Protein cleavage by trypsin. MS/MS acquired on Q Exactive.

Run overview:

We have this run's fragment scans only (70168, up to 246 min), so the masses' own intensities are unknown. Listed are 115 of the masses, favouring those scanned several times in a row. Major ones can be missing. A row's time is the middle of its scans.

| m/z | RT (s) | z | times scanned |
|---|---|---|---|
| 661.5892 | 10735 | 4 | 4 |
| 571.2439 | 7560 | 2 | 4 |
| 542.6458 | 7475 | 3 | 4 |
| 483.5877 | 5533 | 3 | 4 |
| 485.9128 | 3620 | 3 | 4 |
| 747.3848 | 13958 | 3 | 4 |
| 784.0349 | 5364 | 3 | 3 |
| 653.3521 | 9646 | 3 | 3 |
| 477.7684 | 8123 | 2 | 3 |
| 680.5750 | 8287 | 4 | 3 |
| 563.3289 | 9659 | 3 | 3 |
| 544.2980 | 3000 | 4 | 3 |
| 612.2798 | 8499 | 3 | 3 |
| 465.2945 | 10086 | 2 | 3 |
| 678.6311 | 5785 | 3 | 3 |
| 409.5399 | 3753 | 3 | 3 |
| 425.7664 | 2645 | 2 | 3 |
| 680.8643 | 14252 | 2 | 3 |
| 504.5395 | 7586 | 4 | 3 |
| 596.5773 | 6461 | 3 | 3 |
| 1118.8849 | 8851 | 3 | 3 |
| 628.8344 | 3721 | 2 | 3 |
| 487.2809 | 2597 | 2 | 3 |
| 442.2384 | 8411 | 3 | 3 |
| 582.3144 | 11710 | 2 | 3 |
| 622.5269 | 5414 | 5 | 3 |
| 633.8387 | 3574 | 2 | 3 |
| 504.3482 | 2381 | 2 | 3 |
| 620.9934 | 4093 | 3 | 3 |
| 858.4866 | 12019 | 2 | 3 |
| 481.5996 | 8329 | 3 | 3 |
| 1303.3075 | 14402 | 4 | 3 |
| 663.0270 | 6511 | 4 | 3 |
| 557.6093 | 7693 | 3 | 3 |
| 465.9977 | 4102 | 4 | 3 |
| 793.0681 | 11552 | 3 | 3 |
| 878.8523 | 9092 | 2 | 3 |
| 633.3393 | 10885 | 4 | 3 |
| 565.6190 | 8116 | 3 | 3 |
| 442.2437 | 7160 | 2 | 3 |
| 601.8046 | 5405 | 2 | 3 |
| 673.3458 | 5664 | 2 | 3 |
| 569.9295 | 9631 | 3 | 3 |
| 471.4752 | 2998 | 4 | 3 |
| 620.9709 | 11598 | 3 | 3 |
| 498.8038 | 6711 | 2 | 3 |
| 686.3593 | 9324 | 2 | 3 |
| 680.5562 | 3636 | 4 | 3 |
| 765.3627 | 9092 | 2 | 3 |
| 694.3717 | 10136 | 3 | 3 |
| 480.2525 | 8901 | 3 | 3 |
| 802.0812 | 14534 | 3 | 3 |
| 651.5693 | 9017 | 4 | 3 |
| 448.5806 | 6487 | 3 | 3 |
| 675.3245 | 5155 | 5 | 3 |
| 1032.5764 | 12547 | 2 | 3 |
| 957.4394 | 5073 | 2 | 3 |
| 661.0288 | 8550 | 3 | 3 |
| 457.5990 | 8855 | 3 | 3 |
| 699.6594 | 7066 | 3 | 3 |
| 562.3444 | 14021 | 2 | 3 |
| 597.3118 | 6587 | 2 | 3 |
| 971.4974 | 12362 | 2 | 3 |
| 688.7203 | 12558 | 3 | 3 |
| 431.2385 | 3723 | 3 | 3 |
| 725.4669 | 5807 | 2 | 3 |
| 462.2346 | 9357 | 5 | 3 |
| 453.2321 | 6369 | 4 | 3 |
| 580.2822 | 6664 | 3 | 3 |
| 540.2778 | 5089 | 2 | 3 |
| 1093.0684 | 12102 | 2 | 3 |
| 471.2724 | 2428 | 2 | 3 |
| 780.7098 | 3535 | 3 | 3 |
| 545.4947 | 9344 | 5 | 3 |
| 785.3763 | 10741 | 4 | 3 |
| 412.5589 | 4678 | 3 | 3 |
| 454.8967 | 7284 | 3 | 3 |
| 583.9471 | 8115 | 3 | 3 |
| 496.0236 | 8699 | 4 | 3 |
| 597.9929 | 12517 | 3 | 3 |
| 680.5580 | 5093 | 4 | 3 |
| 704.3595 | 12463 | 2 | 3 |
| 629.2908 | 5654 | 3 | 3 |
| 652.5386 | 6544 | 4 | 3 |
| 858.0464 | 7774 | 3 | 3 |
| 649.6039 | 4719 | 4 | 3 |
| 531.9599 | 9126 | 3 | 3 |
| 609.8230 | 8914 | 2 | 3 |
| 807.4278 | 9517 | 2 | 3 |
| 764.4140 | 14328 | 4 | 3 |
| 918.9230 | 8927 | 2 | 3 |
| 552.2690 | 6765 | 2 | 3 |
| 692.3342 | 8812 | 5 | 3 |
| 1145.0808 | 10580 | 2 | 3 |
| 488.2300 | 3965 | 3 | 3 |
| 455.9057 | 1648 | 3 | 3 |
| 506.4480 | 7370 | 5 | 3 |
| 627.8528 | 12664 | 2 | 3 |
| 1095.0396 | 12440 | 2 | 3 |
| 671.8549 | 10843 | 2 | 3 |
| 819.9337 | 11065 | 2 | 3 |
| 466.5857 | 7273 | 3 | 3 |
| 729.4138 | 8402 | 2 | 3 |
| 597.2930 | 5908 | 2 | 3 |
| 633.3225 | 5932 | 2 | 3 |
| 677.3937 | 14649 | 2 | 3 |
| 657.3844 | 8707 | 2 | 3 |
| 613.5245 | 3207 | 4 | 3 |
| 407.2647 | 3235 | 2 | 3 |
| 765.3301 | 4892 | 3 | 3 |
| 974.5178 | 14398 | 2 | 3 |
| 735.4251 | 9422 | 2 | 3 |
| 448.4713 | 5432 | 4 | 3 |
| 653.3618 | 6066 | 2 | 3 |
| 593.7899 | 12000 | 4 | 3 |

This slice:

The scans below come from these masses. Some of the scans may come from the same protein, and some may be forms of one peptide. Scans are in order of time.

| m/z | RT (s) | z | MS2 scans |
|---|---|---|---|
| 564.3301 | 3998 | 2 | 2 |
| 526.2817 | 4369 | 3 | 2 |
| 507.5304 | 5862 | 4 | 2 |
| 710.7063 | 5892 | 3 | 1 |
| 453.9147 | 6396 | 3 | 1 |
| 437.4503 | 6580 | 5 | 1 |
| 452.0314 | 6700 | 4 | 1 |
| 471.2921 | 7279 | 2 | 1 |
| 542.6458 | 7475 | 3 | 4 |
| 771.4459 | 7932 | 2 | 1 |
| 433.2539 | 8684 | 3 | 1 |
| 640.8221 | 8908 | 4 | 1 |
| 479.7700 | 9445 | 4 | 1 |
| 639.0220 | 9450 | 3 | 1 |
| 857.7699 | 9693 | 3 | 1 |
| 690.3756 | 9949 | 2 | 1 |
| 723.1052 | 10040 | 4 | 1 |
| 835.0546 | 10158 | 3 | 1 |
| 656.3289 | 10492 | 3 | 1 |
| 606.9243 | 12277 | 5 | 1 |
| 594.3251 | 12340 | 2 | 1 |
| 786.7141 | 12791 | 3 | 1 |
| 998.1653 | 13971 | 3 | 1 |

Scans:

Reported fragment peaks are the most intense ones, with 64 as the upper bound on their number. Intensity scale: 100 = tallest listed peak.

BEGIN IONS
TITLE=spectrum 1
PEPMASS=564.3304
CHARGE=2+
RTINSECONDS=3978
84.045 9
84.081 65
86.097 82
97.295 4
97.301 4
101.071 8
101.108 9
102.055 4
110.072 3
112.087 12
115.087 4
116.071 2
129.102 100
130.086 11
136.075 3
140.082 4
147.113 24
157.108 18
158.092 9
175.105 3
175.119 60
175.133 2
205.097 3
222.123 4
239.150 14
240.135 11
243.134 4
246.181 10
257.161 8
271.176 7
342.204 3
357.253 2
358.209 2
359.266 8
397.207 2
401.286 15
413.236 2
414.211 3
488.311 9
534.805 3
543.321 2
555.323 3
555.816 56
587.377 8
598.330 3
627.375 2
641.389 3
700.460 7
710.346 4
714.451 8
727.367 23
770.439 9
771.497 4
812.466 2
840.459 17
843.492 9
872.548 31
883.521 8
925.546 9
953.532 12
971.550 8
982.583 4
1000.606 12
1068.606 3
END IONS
Matched peaks:
m/z 175.12: y_1 +R
m/z 401.29: y_3 +LL
m/z 714.45: y_6 +AIE
m/z 971.55: y_8 +EQ
m/z 414.21: b_3 +REQ
m/z 598.33: b_5 +AI
m/z 727.37: b_6 +E
m/z 840.46: b_7 +L
m/z 953.53: b_8 +L
m/z 157.11: y_1-H2O
m/z 158.09: y_1-NH3
m/z 271.18: y_2-NH3
m/z 710.35: b_6-NH3
m/z 812.47: a_7
m/z 925.55: a_8
m/z 555.32: p-H2O^2
m/z 555.82: p-NH3^2
m/z 84.05: Imm-E-H2O
m/z 86.10: Imm-L/I
m/z 101.07: Imm-Q
m/z 102.06: Imm-E
m/z 112.09: Imm-R-NH3
Match: REQAIELLR (confidence 98%)

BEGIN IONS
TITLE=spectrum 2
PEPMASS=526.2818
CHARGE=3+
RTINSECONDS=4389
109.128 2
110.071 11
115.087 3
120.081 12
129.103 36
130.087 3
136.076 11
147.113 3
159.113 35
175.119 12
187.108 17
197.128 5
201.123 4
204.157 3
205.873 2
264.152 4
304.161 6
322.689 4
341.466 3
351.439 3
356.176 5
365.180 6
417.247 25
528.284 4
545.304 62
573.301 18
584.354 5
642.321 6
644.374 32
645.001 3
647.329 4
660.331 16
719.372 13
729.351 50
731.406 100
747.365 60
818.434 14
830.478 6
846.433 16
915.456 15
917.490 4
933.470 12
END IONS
Matched peaks:
m/z 304.16: y_2 +RE
m/z 417.25: y_3 +L
m/z 545.30: y_4 +Q
m/z 644.37: y_5 +V
m/z 322.69: y_5^2
m/z 731.41: y_6 +S
m/z 830.48: y_7 +V
m/z 573.30: b_5
m/z 660.33: b_6 +S
m/z 747.37: b_7 +S
m/z 846.43: b_8 +V
m/z 933.47: b_9 +S
m/z 528.28: y_4-NH3
m/z 264.15: y_4-H2O^2
m/z 642.32: b_6-H2O
m/z 729.35: b_7-H2O
m/z 365.18: b_7-H2O^2
m/z 915.46: b_9-H2O
m/z 719.37: a_7
m/z 818.43: a_8
m/z 159.11: int. SV-CO
m/z 187.11: int. SV
m/z 201.12: int. VT
Match: TRVTDSSVSVQLRE (confidence 98%)

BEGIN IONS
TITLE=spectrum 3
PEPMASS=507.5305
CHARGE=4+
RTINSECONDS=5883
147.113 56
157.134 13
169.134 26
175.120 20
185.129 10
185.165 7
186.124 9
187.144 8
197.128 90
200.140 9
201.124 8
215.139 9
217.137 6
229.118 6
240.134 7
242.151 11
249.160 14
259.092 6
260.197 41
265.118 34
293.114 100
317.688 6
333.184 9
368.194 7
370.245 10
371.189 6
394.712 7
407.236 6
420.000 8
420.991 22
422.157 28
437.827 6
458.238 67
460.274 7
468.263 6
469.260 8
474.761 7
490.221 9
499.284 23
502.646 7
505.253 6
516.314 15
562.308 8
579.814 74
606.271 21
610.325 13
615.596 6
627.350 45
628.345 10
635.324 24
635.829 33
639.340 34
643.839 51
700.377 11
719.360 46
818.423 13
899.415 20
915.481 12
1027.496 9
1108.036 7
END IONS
Matched peaks:
m/z 147.11: y_1 +K
m/z 260.20: y_2 +L
m/z 460.27: y_4 +AE
m/z 579.81: y_11^2
m/z 643.84: y_12^2 +Q
m/z 700.38: y_13^2 +L
m/z 370.25: b_3 +KQL
m/z 499.28: b_4 +E
m/z 627.35: b_5 +Q
m/z 635.32: y_12-NH3^2
m/z 240.13: b_2-NH3
m/z 610.33: b_5-NH3
m/z 242.15: int. GAL
m/z 635.83: y_12-NH3^2 M+1
Match: KQLEQLQGERGALDAELK isolated at M+1 (confidence 90%)

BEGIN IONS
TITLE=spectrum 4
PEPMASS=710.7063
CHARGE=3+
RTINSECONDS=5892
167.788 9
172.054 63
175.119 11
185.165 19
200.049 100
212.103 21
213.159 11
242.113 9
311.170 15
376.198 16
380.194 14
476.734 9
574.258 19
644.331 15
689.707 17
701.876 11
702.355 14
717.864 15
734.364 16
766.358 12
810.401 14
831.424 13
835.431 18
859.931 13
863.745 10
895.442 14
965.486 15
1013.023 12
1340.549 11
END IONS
Matched peaks:
m/z 175.12: y_1 +R
m/z 376.20: y_3 +NS
m/z 766.36: y_6 +KM[Oxidation]D
m/z 734.36: y_13^2
m/z 213.16: b_2 +VL
m/z 965.49: b_9
m/z 574.26: y_5-CH4SO
m/z 702.36: y_6-CH4SO
m/z 185.17: a_2
Match: VLQAHISDTSVIVKM[Oxidation]DNSR isolated at M+1 (confidence 90%)

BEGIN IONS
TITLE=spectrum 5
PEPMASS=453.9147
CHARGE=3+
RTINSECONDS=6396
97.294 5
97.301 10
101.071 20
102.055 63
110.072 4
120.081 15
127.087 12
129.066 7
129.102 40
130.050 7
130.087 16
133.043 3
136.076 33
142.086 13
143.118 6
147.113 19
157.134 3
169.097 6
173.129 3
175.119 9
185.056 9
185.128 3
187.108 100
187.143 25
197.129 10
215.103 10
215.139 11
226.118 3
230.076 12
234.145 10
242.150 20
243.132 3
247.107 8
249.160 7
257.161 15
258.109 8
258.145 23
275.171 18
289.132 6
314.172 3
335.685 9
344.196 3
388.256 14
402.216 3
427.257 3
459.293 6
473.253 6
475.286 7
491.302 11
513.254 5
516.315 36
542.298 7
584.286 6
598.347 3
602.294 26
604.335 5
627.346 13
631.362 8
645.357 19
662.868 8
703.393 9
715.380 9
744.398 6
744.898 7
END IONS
Matched peaks:
m/z 147.11: y_1 +K
m/z 275.17: y_2 +Q
m/z 388.26: y_3 +L
m/z 459.29: y_4 +A
m/z 516.32: y_5 +G
m/z 645.36: y_6 +E
m/z 289.13: b_2 +C[Carbamidomethyl]K
m/z 402.22: b_3 +L
m/z 473.25: b_4 +A
m/z 602.29: b_5 +E
m/z 715.38: b_6 +L
m/z 129.10: y_1-H2O
m/z 130.09: y_1-NH3
m/z 257.16: y_2-H2O
m/z 258.15: y_2-NH3
m/z 627.35: y_6-H2O
m/z 314.17: y_6-H2O^2
m/z 584.29: b_5-H2O
m/z 133.04: a_1
m/z 242.15: int. GAL
m/z 258.11: int. EGA
m/z 427.26: int. LAEL
m/z 101.07: Imm-Q
m/z 102.06: Imm-E
Match: C[Carbamidomethyl]KLAELEGALQK (confidence 99%)

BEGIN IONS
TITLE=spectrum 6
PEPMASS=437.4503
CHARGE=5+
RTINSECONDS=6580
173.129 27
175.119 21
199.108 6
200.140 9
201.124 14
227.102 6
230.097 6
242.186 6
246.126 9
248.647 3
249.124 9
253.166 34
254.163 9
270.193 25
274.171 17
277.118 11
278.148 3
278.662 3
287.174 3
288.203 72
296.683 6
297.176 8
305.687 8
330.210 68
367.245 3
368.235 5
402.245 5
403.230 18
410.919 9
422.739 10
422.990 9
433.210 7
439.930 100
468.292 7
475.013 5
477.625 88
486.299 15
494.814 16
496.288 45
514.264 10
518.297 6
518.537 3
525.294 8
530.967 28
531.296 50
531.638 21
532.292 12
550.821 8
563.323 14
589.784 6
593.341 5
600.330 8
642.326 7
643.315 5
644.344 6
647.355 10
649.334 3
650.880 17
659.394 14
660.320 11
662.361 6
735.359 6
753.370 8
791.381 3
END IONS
Matched peaks:
m/z 175.12: y_1 +R
m/z 368.24: y_6^2
m/z 494.81: y_8^2 +PR
m/z 330.21: y_8^3
m/z 410.92: y_10^3 +LE
m/z 659.39: y_11^2 +S
m/z 439.93: y_11^3
m/z 477.63: y_12^3 +I
m/z 530.97: y_13^3 +C[Carbamidomethyl]
m/z 563.32: y_14^3 +P
m/z 270.19: b_2 +LR
m/z 367.25: b_3 +P
m/z 496.29: b_4 +E
m/z 248.65: b_4^2
m/z 593.34: b_5 +P
m/z 297.18: b_5^2
m/z 753.37: b_6 +C[Carbamidomethyl]
m/z 600.33: b_15^3
m/z 254.16: y_2-H2O
m/z 486.30: y_8-NH3^2
m/z 550.82: y_9-NH3^2
m/z 650.88: y_11-NH3^2
m/z 253.17: b_2-NH3
m/z 735.36: b_6-H2O
m/z 468.29: a_4
m/z 173.13: int. IS-CO
m/z 199.11: int. PE-CO
m/z 201.12: int. IS
m/z 227.10: int. PE
Match: LRPEPC[Carbamidomethyl]ISLEPRPRPLPR (confidence 99%)

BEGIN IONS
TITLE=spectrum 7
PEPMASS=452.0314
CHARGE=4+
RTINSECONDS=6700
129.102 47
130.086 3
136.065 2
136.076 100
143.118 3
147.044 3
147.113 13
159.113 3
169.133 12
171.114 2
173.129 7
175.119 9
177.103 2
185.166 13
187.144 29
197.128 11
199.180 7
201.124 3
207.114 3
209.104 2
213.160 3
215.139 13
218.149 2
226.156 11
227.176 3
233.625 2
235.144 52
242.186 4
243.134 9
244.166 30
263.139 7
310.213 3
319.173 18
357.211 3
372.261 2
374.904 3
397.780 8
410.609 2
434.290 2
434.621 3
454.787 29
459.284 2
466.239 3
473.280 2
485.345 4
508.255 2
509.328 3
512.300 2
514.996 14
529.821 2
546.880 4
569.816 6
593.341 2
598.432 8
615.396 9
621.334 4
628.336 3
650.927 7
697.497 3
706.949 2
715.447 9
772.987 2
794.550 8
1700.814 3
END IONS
Matched peaks:
m/z 147.11: y_1 +K
m/z 244.17: y_2 +P
m/z 372.26: y_3 +K
m/z 485.35: y_4 +L
m/z 598.43: y_5 +I
m/z 697.50: y_6 +V
m/z 794.55: y_7 +P
m/z 397.78: y_7^2
m/z 546.88: y_10^2 +GLK
m/z 410.61: y_11^3 +H
m/z 650.93: y_12^2 +A
m/z 434.29: y_12^3
m/z 715.45: y_13^2 +E
m/z 515.00: y_14^3 +L
m/z 263.14: b_2 +YV
m/z 129.10: y_1-H2O
m/z 130.09: y_1-NH3
m/z 226.16: y_2-H2O
m/z 235.14: a_2
m/z 143.12: int. GL-CO
m/z 169.13: int. PV-CO
m/z 171.11: int. GL
m/z 185.17: int. VL-CO
m/z 197.13: int. PV
m/z 199.18: int. IL-CO
m/z 209.10: int. AH
m/z 213.16: int. VL
m/z 215.14: int. LE-CO
m/z 227.18: int. IL
m/z 242.19: int. LK
m/z 243.13: int. LE
m/z 310.21: int. PVI
m/z 136.08: Imm-Y
Match: YVLEAHGLKPVILKPK (confidence 99%)

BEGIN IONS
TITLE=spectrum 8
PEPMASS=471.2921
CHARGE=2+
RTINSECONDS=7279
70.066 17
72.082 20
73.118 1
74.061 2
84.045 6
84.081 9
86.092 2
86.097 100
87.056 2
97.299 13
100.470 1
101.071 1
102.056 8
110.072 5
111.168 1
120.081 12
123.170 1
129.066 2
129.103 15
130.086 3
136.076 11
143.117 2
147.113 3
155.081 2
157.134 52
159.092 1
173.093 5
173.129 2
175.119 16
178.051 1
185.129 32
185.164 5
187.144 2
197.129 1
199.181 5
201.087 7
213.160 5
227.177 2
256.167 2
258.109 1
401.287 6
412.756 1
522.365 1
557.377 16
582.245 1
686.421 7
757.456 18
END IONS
Matched peaks:
m/z 175.12: y_1 +R
m/z 401.29: y_3 +LL
m/z 557.38: y_5 +GV
m/z 686.42: y_6 +E
m/z 757.46: y_7 +A
m/z 185.13: b_2 +AL
m/z 256.17: b_3 +A
m/z 157.13: a_2
m/z 173.09: int. AE-CO
m/z 185.16: int. VL-CO
m/z 199.18: int. LL-CO
m/z 201.09: int. AE
m/z 213.16: int. VL
m/z 227.18: int. LL
m/z 258.11: int. AEG
m/z 72.08: Imm-V
m/z 84.05: Imm-E-H2O
m/z 86.10: Imm-L/I
m/z 102.06: Imm-E
Match: ALAEGVLLR (confidence 65%)

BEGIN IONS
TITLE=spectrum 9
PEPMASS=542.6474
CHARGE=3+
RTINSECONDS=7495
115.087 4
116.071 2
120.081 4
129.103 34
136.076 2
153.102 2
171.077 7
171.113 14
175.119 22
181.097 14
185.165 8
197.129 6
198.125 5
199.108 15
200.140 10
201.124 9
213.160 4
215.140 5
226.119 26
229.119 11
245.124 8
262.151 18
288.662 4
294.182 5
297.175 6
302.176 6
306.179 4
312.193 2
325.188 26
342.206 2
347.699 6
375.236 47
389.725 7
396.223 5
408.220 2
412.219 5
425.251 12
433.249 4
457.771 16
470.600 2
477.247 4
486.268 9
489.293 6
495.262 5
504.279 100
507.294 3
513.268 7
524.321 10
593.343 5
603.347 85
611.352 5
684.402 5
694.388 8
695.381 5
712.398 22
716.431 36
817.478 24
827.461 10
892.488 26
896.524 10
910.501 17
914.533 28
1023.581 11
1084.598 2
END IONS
Matched peaks:
m/z 433.25: y_3 +R[Deamidated]EK
m/z 504.28: y_4 +A
m/z 603.35: y_5 +V
m/z 302.18: y_5^2
m/z 716.43: y_6 +L
m/z 611.35: b_6
m/z 306.18: b_6^2
m/z 910.50: b_9 +LDA
m/z 1023.58: b_10 +L
m/z 129.10: y_1-H2O
m/z 486.27: y_4-H2O
m/z 495.26: b_5-NH3
m/z 593.34: b_6-H2O
m/z 297.18: b_6-H2O^2
m/z 892.49: b_9-H2O
m/z 200.14: a_2
Match: QVGARVLDALVAR[Deamidated]EK (confidence 30%)

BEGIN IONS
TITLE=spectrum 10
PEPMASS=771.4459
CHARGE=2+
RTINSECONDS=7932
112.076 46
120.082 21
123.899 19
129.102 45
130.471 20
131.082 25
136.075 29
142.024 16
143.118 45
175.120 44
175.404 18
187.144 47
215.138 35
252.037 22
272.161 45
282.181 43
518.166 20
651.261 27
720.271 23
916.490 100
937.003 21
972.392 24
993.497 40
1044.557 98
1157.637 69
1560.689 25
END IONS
Matched peaks:
m/z 175.12: y_1 +R
m/z 916.49: y_8
m/z 1044.56: y_10 +GA
m/z 1157.64: y_11 +I
m/z 215.14: b_2 +TI
m/z 272.16: b_3 +G
m/z 187.14: a_2
m/z 120.08: Imm-F
Match: TIGIIGAPFSKGQPR (confidence 90%)

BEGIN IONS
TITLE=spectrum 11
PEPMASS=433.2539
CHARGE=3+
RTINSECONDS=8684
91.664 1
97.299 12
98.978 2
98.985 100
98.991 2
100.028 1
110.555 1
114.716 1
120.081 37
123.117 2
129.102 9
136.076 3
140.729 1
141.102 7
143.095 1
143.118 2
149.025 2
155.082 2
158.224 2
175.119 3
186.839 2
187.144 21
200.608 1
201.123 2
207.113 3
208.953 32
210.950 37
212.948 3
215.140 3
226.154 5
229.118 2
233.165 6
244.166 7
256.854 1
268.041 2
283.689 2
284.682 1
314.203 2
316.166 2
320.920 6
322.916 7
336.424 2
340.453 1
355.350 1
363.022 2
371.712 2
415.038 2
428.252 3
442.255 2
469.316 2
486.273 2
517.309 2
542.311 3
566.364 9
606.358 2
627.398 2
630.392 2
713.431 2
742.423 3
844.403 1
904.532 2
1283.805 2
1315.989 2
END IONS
Matched peaks:
m/z 175.12: y_1 +R
m/z 428.25: b_4
m/z 742.42: b_6 +KW
m/z 371.71: b_6^2
Match: KEGIKWQRPR (confidence 85%)

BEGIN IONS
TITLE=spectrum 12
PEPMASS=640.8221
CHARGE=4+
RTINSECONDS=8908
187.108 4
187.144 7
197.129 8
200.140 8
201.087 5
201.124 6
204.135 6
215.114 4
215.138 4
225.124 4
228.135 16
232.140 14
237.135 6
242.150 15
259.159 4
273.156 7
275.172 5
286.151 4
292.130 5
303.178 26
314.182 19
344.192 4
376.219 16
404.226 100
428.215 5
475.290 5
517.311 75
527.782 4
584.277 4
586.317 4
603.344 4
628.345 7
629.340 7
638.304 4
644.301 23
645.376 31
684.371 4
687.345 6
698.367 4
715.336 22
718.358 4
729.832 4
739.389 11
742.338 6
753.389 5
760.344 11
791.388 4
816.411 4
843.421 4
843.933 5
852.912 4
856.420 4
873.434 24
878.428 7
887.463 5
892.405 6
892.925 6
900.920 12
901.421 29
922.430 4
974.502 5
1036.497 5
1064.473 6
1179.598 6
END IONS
Matched peaks:
m/z 204.14: y_2 +GK
m/z 275.17: y_3 +A
m/z 376.22: y_4 +T
m/z 475.29: y_5 +V
m/z 603.34: y_6 +Q
m/z 974.50: y_9 +EEL
m/z 644.30: b_6
m/z 715.34: b_7 +A
m/z 901.42: b_8 +W
m/z 1064.47: b_9 +Y
m/z 187.11: y_2-NH3
m/z 586.32: y_6-NH3
m/z 739.39: y_13-NH3^2
m/z 687.35: a_7
Match: SRAEAEAWYQTKYEELQVTAGK isolated at M+2 (confidence 90%)

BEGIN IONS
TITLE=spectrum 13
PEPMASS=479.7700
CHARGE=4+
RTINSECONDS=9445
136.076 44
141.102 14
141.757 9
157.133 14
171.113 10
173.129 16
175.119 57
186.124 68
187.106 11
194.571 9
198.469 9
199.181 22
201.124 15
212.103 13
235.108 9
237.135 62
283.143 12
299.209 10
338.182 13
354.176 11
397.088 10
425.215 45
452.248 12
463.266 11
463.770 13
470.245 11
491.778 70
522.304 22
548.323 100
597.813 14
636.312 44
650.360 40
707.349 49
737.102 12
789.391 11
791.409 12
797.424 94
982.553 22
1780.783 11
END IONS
Matched peaks:
m/z 175.12: y_1 +R
m/z 522.30: y_4 +FTV
m/z 650.36: y_5 +Q
m/z 797.42: y_6 +F
m/z 463.27: y_7^2 +K
m/z 982.55: y_8 +G
m/z 491.78: y_8^2
m/z 548.32: y_9^2 +I
m/z 237.14: b_2 +VH
m/z 338.18: b_3 +T
m/z 425.22: b_4 +S
m/z 636.31: b_6 +PN
m/z 707.35: b_7 +A
m/z 354.18: b_7^2
m/z 171.11: int. IG
m/z 173.13: int. TV-CO
m/z 186.12: int. GK
m/z 201.12: int. TV
m/z 212.10: int. PN
m/z 283.14: int. PNA
m/z 299.21: int. IGK
m/z 463.77: y_7^2 M+1
Match: VHTSPNAIIGKFQFTVR isolated at M+1 (confidence 99%)

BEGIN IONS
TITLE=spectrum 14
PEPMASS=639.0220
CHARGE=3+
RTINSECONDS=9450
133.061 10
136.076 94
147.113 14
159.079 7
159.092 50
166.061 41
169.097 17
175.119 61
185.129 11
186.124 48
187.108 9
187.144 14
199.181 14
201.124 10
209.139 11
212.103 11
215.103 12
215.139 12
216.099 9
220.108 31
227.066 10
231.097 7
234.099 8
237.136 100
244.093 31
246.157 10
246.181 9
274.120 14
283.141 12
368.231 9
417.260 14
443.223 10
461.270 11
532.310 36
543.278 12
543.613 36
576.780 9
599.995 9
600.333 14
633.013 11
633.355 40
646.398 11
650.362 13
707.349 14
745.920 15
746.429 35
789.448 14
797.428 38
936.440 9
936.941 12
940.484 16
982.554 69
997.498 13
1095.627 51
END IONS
Matched peaks:
m/z 175.12: y_1 +R
m/z 650.36: y_5
m/z 797.43: y_6 +F
m/z 982.55: y_8 +GK
m/z 1095.63: y_9 +I
m/z 745.92: y_13^2
m/z 789.45: y_14^2 +S
m/z 237.14: b_2 +VH
m/z 707.35: b_7
m/z 633.36: b_12^2
m/z 209.14: a_2
m/z 633.01: p-H2O^3
m/z 283.14: int. PNA
Match: VHTSPNAIIGKFQFTVR (confidence 99%)

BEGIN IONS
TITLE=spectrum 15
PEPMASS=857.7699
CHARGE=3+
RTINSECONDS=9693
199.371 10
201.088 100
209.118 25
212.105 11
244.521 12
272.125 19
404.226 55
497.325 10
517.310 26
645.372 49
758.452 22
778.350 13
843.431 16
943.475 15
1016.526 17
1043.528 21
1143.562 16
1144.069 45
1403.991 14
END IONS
Matched peaks:
m/z 201.09: b_2 +AE
m/z 272.13: b_3 +A
Match: AEAEAGSPRPDPREALRAATM[Oxidation]EVK isolated at M+3 (confidence 35%)

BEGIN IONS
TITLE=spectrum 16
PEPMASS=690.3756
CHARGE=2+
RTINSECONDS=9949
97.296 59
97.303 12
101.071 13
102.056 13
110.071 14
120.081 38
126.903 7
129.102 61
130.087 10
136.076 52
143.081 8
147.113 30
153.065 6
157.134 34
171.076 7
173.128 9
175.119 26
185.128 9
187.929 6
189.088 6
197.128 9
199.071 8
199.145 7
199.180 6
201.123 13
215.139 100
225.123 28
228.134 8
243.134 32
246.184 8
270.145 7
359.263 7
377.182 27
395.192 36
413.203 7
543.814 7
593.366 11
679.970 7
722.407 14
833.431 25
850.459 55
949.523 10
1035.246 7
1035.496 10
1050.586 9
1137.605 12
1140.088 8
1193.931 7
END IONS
Matched peaks:
m/z 147.11: y_1 +K
m/z 246.18: y_2 +V
m/z 359.26: y_3 +L
m/z 593.37: y_5 +SF
m/z 722.41: y_6 +E
m/z 850.46: y_7 +Q
m/z 949.52: y_8 +V
m/z 1050.59: y_9 +T
m/z 1137.61: y_10 +S
m/z 243.13: b_2 +EL
m/z 129.10: y_1-H2O
m/z 130.09: y_1-NH3
m/z 833.43: y_7-NH3
m/z 225.12: b_2-H2O
m/z 413.20: b_4-H2O
m/z 102.06: a_1
m/z 215.14: a_2
m/z 171.08: int. ST-H2O
m/z 173.13: int. LS-CO
m/z 189.09: int. ST
m/z 201.12: int. LS
m/z 228.13: int. VQ
m/z 101.07: Imm-Q
m/z 120.08: Imm-F
Match: ELSTVQESFLVK (confidence 99%)

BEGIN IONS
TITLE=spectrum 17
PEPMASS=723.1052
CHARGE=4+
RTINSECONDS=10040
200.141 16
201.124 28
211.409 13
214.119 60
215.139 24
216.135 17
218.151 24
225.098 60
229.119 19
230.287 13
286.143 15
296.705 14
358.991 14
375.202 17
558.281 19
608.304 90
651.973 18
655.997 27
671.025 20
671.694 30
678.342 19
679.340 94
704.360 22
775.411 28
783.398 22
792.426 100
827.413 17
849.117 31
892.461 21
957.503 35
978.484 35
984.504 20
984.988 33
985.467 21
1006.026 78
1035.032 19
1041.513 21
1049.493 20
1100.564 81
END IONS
Matched peaks:
m/z 218.15: y_2 +AK
m/z 608.30: y_5 +FQD
m/z 679.34: y_6 +A
m/z 792.43: y_7 +L
m/z 978.48: y_9 +GE
m/z 225.10: b_2 +SH
m/z 827.41: b_14^2
m/z 1049.49: b_18^2
m/z 200.14: y_2-H2O
m/z 201.12: y_2-NH3
m/z 775.41: y_7-NH3
Match: SHC[Carbamidomethyl]LKLEENIKTAEEQ[Deamidated]GELAFQDAK (confidence 40%); SHC[Carbamidomethyl]LKLEEN[Deamidated]IKTAEEQGELAFQDAK (confidence 35%); SHC[Carbamidomethyl]LKLEENIKTAEEQGELAFQDAK isolated at M+1 (confidence 15%)

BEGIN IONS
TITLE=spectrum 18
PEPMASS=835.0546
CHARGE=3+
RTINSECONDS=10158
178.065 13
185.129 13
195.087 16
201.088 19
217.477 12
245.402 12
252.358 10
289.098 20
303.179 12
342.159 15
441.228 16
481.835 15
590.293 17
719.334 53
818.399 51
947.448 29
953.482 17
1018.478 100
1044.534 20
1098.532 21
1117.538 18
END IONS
Matched peaks:
m/z 303.18: y_2 +QR
m/z 590.29: y_5 +TGE
m/z 719.33: y_6 +E
m/z 818.40: y_7 +V
m/z 947.45: y_8 +E
m/z 1018.48: y_9 +A
m/z 1117.54: y_10 +V
m/z 195.09: b_2 +GH
m/z 342.16: b_3 +F
m/z 441.23: b_4 +V
m/z 1098.53: b_10
m/z 201.09: int. AE
m/z 289.10: int. C[Carbamidomethyl]Q
Match: GHFVAQDTLEC[Carbamidomethyl]QVAEVETGEQR (confidence 99%)

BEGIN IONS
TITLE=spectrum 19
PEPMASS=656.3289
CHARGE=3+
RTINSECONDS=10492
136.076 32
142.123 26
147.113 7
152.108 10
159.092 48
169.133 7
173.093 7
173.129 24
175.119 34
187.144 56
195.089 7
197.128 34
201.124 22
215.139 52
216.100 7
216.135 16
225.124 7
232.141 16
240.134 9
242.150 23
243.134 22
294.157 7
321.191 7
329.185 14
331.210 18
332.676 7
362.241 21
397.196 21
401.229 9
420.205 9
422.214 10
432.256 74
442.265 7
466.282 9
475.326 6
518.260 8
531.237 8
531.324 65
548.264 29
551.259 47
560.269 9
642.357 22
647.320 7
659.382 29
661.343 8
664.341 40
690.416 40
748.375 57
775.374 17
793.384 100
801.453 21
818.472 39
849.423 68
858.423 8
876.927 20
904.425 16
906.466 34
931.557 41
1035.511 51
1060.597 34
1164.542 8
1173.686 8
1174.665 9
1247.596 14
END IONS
Matched peaks:
m/z 175.12: y_1 +R
m/z 420.21: y_3 +NM
m/z 548.26: y_4 +Q
m/z 661.34: y_5 +L
m/z 748.38: y_6 +S
m/z 849.42: y_7 +T
m/z 1035.51: y_8 +W
m/z 518.26: y_8^2
m/z 1164.54: y_9 +E
m/z 876.93: y_14^2
m/z 215.14: b_2 +LT
m/z 531.24: y_4-NH3
m/z 197.13: b_2-H2O
m/z 551.26: b_9-NH3^2
m/z 187.14: a_2
m/z 329.19: int. AEK
m/z 442.27: int. AEKL
m/z 159.09: Imm-W
Match: LTAEKLM[Oxidation]EWTSLQNMR (confidence 99%)
Looks chimeric with: HGVQELEIELQSQLSKK [z=3] - y_1 147.11, b_2 195.09, b_3 294.16, y_3 362.24, b_4 422.21, y_4 475.33, b_6 664.34, y_6 690.42, b_7 793.38, y_7 818.47, b_8 906.47, y_8 931.56, y_9 1060.60, y_10 1173.69

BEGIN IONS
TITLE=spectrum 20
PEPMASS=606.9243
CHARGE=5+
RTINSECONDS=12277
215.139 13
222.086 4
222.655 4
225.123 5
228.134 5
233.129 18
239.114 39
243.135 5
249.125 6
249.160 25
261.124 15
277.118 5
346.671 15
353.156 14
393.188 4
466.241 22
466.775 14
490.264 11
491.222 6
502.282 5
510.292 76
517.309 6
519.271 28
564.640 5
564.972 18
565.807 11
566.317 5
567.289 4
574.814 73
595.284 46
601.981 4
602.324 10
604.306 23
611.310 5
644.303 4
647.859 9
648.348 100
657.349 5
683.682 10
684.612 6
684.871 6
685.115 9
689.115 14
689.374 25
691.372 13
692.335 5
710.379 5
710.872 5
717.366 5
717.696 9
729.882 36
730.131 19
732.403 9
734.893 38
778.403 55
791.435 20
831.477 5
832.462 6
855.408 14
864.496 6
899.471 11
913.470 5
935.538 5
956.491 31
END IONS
Matched peaks:
m/z 491.22: y_4
m/z 604.31: y_5 +L
m/z 732.40: y_6 +K
m/z 831.48: y_7 +V
m/z 710.38: y_13^2
m/z 832.46: y_22^3
m/z 249.16: a_2
Match: LYEEEIRVLQSHISDTSVVVKLDNSR isolated at M+1 (confidence 60%)

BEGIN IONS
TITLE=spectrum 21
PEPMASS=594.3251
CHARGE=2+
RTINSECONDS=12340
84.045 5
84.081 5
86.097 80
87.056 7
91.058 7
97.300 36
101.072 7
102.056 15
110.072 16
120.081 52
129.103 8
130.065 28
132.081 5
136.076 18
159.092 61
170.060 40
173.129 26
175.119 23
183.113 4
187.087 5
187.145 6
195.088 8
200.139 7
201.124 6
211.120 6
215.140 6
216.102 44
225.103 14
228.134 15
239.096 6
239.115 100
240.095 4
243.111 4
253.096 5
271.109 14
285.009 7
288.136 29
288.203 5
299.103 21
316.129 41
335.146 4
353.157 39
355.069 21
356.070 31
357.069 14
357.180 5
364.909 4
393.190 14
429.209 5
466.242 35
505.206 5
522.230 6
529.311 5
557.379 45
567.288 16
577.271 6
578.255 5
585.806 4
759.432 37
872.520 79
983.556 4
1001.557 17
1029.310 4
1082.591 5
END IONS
Matched peaks:
m/z 175.12: y_1 +R
m/z 288.20: y_2 +L
m/z 759.43: y_6
m/z 872.52: y_7 +I
m/z 1001.56: y_8 +E
m/z 316.13: b_2 +WE
m/z 429.21: b_3 +I
m/z 983.56: y_8-H2O
m/z 288.14: a_2
m/z 585.81: p-NH3^2
m/z 84.05: Imm-E-H2O
m/z 86.10: Imm-L/I
m/z 101.07: Imm-Q
m/z 102.06: Imm-E
m/z 159.09: Imm-W
Match: WEIELQTLR (confidence 99%)

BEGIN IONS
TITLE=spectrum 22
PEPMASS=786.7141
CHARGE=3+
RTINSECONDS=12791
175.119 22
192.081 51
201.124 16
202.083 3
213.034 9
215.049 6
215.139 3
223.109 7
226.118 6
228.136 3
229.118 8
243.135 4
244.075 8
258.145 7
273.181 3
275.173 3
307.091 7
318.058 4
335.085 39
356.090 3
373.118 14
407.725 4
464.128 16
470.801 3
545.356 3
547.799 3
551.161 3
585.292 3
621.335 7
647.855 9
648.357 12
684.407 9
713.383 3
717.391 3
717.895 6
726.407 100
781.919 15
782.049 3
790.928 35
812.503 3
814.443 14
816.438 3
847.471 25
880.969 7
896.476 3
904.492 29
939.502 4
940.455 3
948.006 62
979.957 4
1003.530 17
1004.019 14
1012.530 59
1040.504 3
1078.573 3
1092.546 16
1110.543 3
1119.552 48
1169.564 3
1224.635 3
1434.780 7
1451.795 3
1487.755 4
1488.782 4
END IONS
Matched peaks:
m/z 175.12: y_1 +R
m/z 545.36: y_4 +TLR
m/z 273.18: y_4^2
m/z 547.80: y_9^2
m/z 621.34: y_10^2 +F
m/z 1451.80: y_12 +PL
m/z 726.41: y_12^2
m/z 790.93: y_13^2 +E
m/z 847.47: y_14^2 +L
m/z 904.49: y_15^2 +N
m/z 948.01: y_16^2 +S
m/z 1012.53: y_17^2 +E
m/z 1092.55: y_18^2 +C[Carbamidomethyl]
m/z 335.09: b_2 +C[Propionamide]C[Carbamidomethyl]
m/z 464.13: b_3 +E
m/z 551.16: b_4 +S
m/z 1224.64: y_10-NH3
m/z 1434.78: y_12-NH3
m/z 717.90: y_12-NH3^2
m/z 781.92: y_13-H2O^2
m/z 939.50: y_16-NH3^2
m/z 1003.53: y_17-H2O^2
m/z 1004.02: y_17-NH3^2
m/z 307.09: a_2
m/z 202.08: int. SN
m/z 215.14: int. TL
m/z 228.14: int. NL
m/z 243.14: int. LE
Match: C[Propionamide]C[Carbamidomethyl]ESNLEPLFSGYIETLRR (confidence 90%)

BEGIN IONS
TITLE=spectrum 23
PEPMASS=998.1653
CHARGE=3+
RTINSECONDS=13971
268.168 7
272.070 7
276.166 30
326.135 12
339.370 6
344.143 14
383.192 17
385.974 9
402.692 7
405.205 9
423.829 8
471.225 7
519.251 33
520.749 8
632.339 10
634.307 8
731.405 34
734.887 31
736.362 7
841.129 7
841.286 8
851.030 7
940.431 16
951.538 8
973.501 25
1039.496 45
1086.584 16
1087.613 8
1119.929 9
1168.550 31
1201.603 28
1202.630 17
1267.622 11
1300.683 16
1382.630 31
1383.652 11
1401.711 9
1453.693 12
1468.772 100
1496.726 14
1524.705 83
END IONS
Matched peaks:
m/z 276.17: y_2 +TR
m/z 405.21: y_3 +E
m/z 519.25: y_4 +N
m/z 632.34: y_5 +L
m/z 731.41: y_6 +V
m/z 973.50: y_8 +NQ
m/z 1086.58: y_9 +L
m/z 1201.60: y_10 +D
m/z 1300.68: y_11 +V
m/z 1468.77: y_13 +PA
m/z 734.89: y_13^2
m/z 272.07: b_2 +C[Carbamidomethyl]Q[Ammonia-loss]
m/z 940.43: b_8
m/z 1039.50: b_9 +V
m/z 1168.55: b_10 +E
m/z 1267.62: b_11 +V
m/z 634.31: b_11^2
m/z 1382.63: b_12 +D
m/z 1453.69: b_13 +A
m/z 1524.71: b_14 +A
m/z 326.14: int. EVD-H2O
m/z 344.14: int. EVD
m/z 383.19: int. PAVD
Match: C[Carbamidomethyl]Q[Ammonia-loss]LGDRLNVEVDAAPAVDLNQVLNETR (confidence 60%); C[Carbamidomethyl]QLGDRLN[Ammonia-loss]VEVDAAPAVDLNQVLNETR (confidence 15%)

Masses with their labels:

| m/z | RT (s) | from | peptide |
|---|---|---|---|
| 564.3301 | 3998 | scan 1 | REQAIELLR |
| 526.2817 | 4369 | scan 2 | TRVTDSSVSVQLRE |
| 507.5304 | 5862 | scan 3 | KQLEQLQGERGALDAELK isolated at M+1 |
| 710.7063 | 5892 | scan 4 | VLQAHISDTSVIVKM[Oxidation]DNSR isolated at M+1 |
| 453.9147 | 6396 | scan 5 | C[Carbamidomethyl]KLAELEGALQK |
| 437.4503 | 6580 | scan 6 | LRPEPC[Carbamidomethyl]ISLEPRPRPLPR |
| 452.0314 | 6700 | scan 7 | YVLEAHGLKPVILKPK |
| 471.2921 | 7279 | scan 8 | ALAEGVLLR (uncertain) |
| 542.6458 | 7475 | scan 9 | QVGARVLDALVAR[Deamidated]EK (only a guess) |
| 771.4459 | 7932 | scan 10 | TIGIIGAPFSKGQPR |
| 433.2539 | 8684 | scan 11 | KEGIKWQRPR |
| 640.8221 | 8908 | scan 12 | SRAEAEAWYQTKYEELQVTAGK isolated at M+2 |
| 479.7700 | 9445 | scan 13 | VHTSPNAIIGKFQFTVR isolated at M+1 |
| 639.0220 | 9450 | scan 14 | VHTSPNAIIGKFQFTVR |
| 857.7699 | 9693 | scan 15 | AEAEAGSPRPDPREALRAATM[Oxidation]EVK isolated at M+3 (only a guess) |
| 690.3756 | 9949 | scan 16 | ELSTVQESFLVK |
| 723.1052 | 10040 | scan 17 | SHC[Carbamidomethyl]LKLEENIKTAEEQ[Deamidated]GELAFQDAK (uncertain) |
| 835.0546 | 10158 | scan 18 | GHFVAQDTLEC[Carbamidomethyl]QVAEVETGEQR |
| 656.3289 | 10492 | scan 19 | LTAEKLM[Oxidation]EWTSLQNMR |
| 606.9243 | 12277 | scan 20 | LYEEEIRVLQSHISDTSVVVKLDNSR isolated at M+1 (uncertain) |
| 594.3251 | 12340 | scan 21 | WEIELQTLR |
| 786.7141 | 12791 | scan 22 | C[Propionamide]C[Carbamidomethyl]ESNLEPLFSGYIETLRR |
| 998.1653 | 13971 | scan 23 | C[Carbamidomethyl]Q[Ammonia-loss]LGDRLNVEVDAAPAVDLNQVLNETR (uncertain) |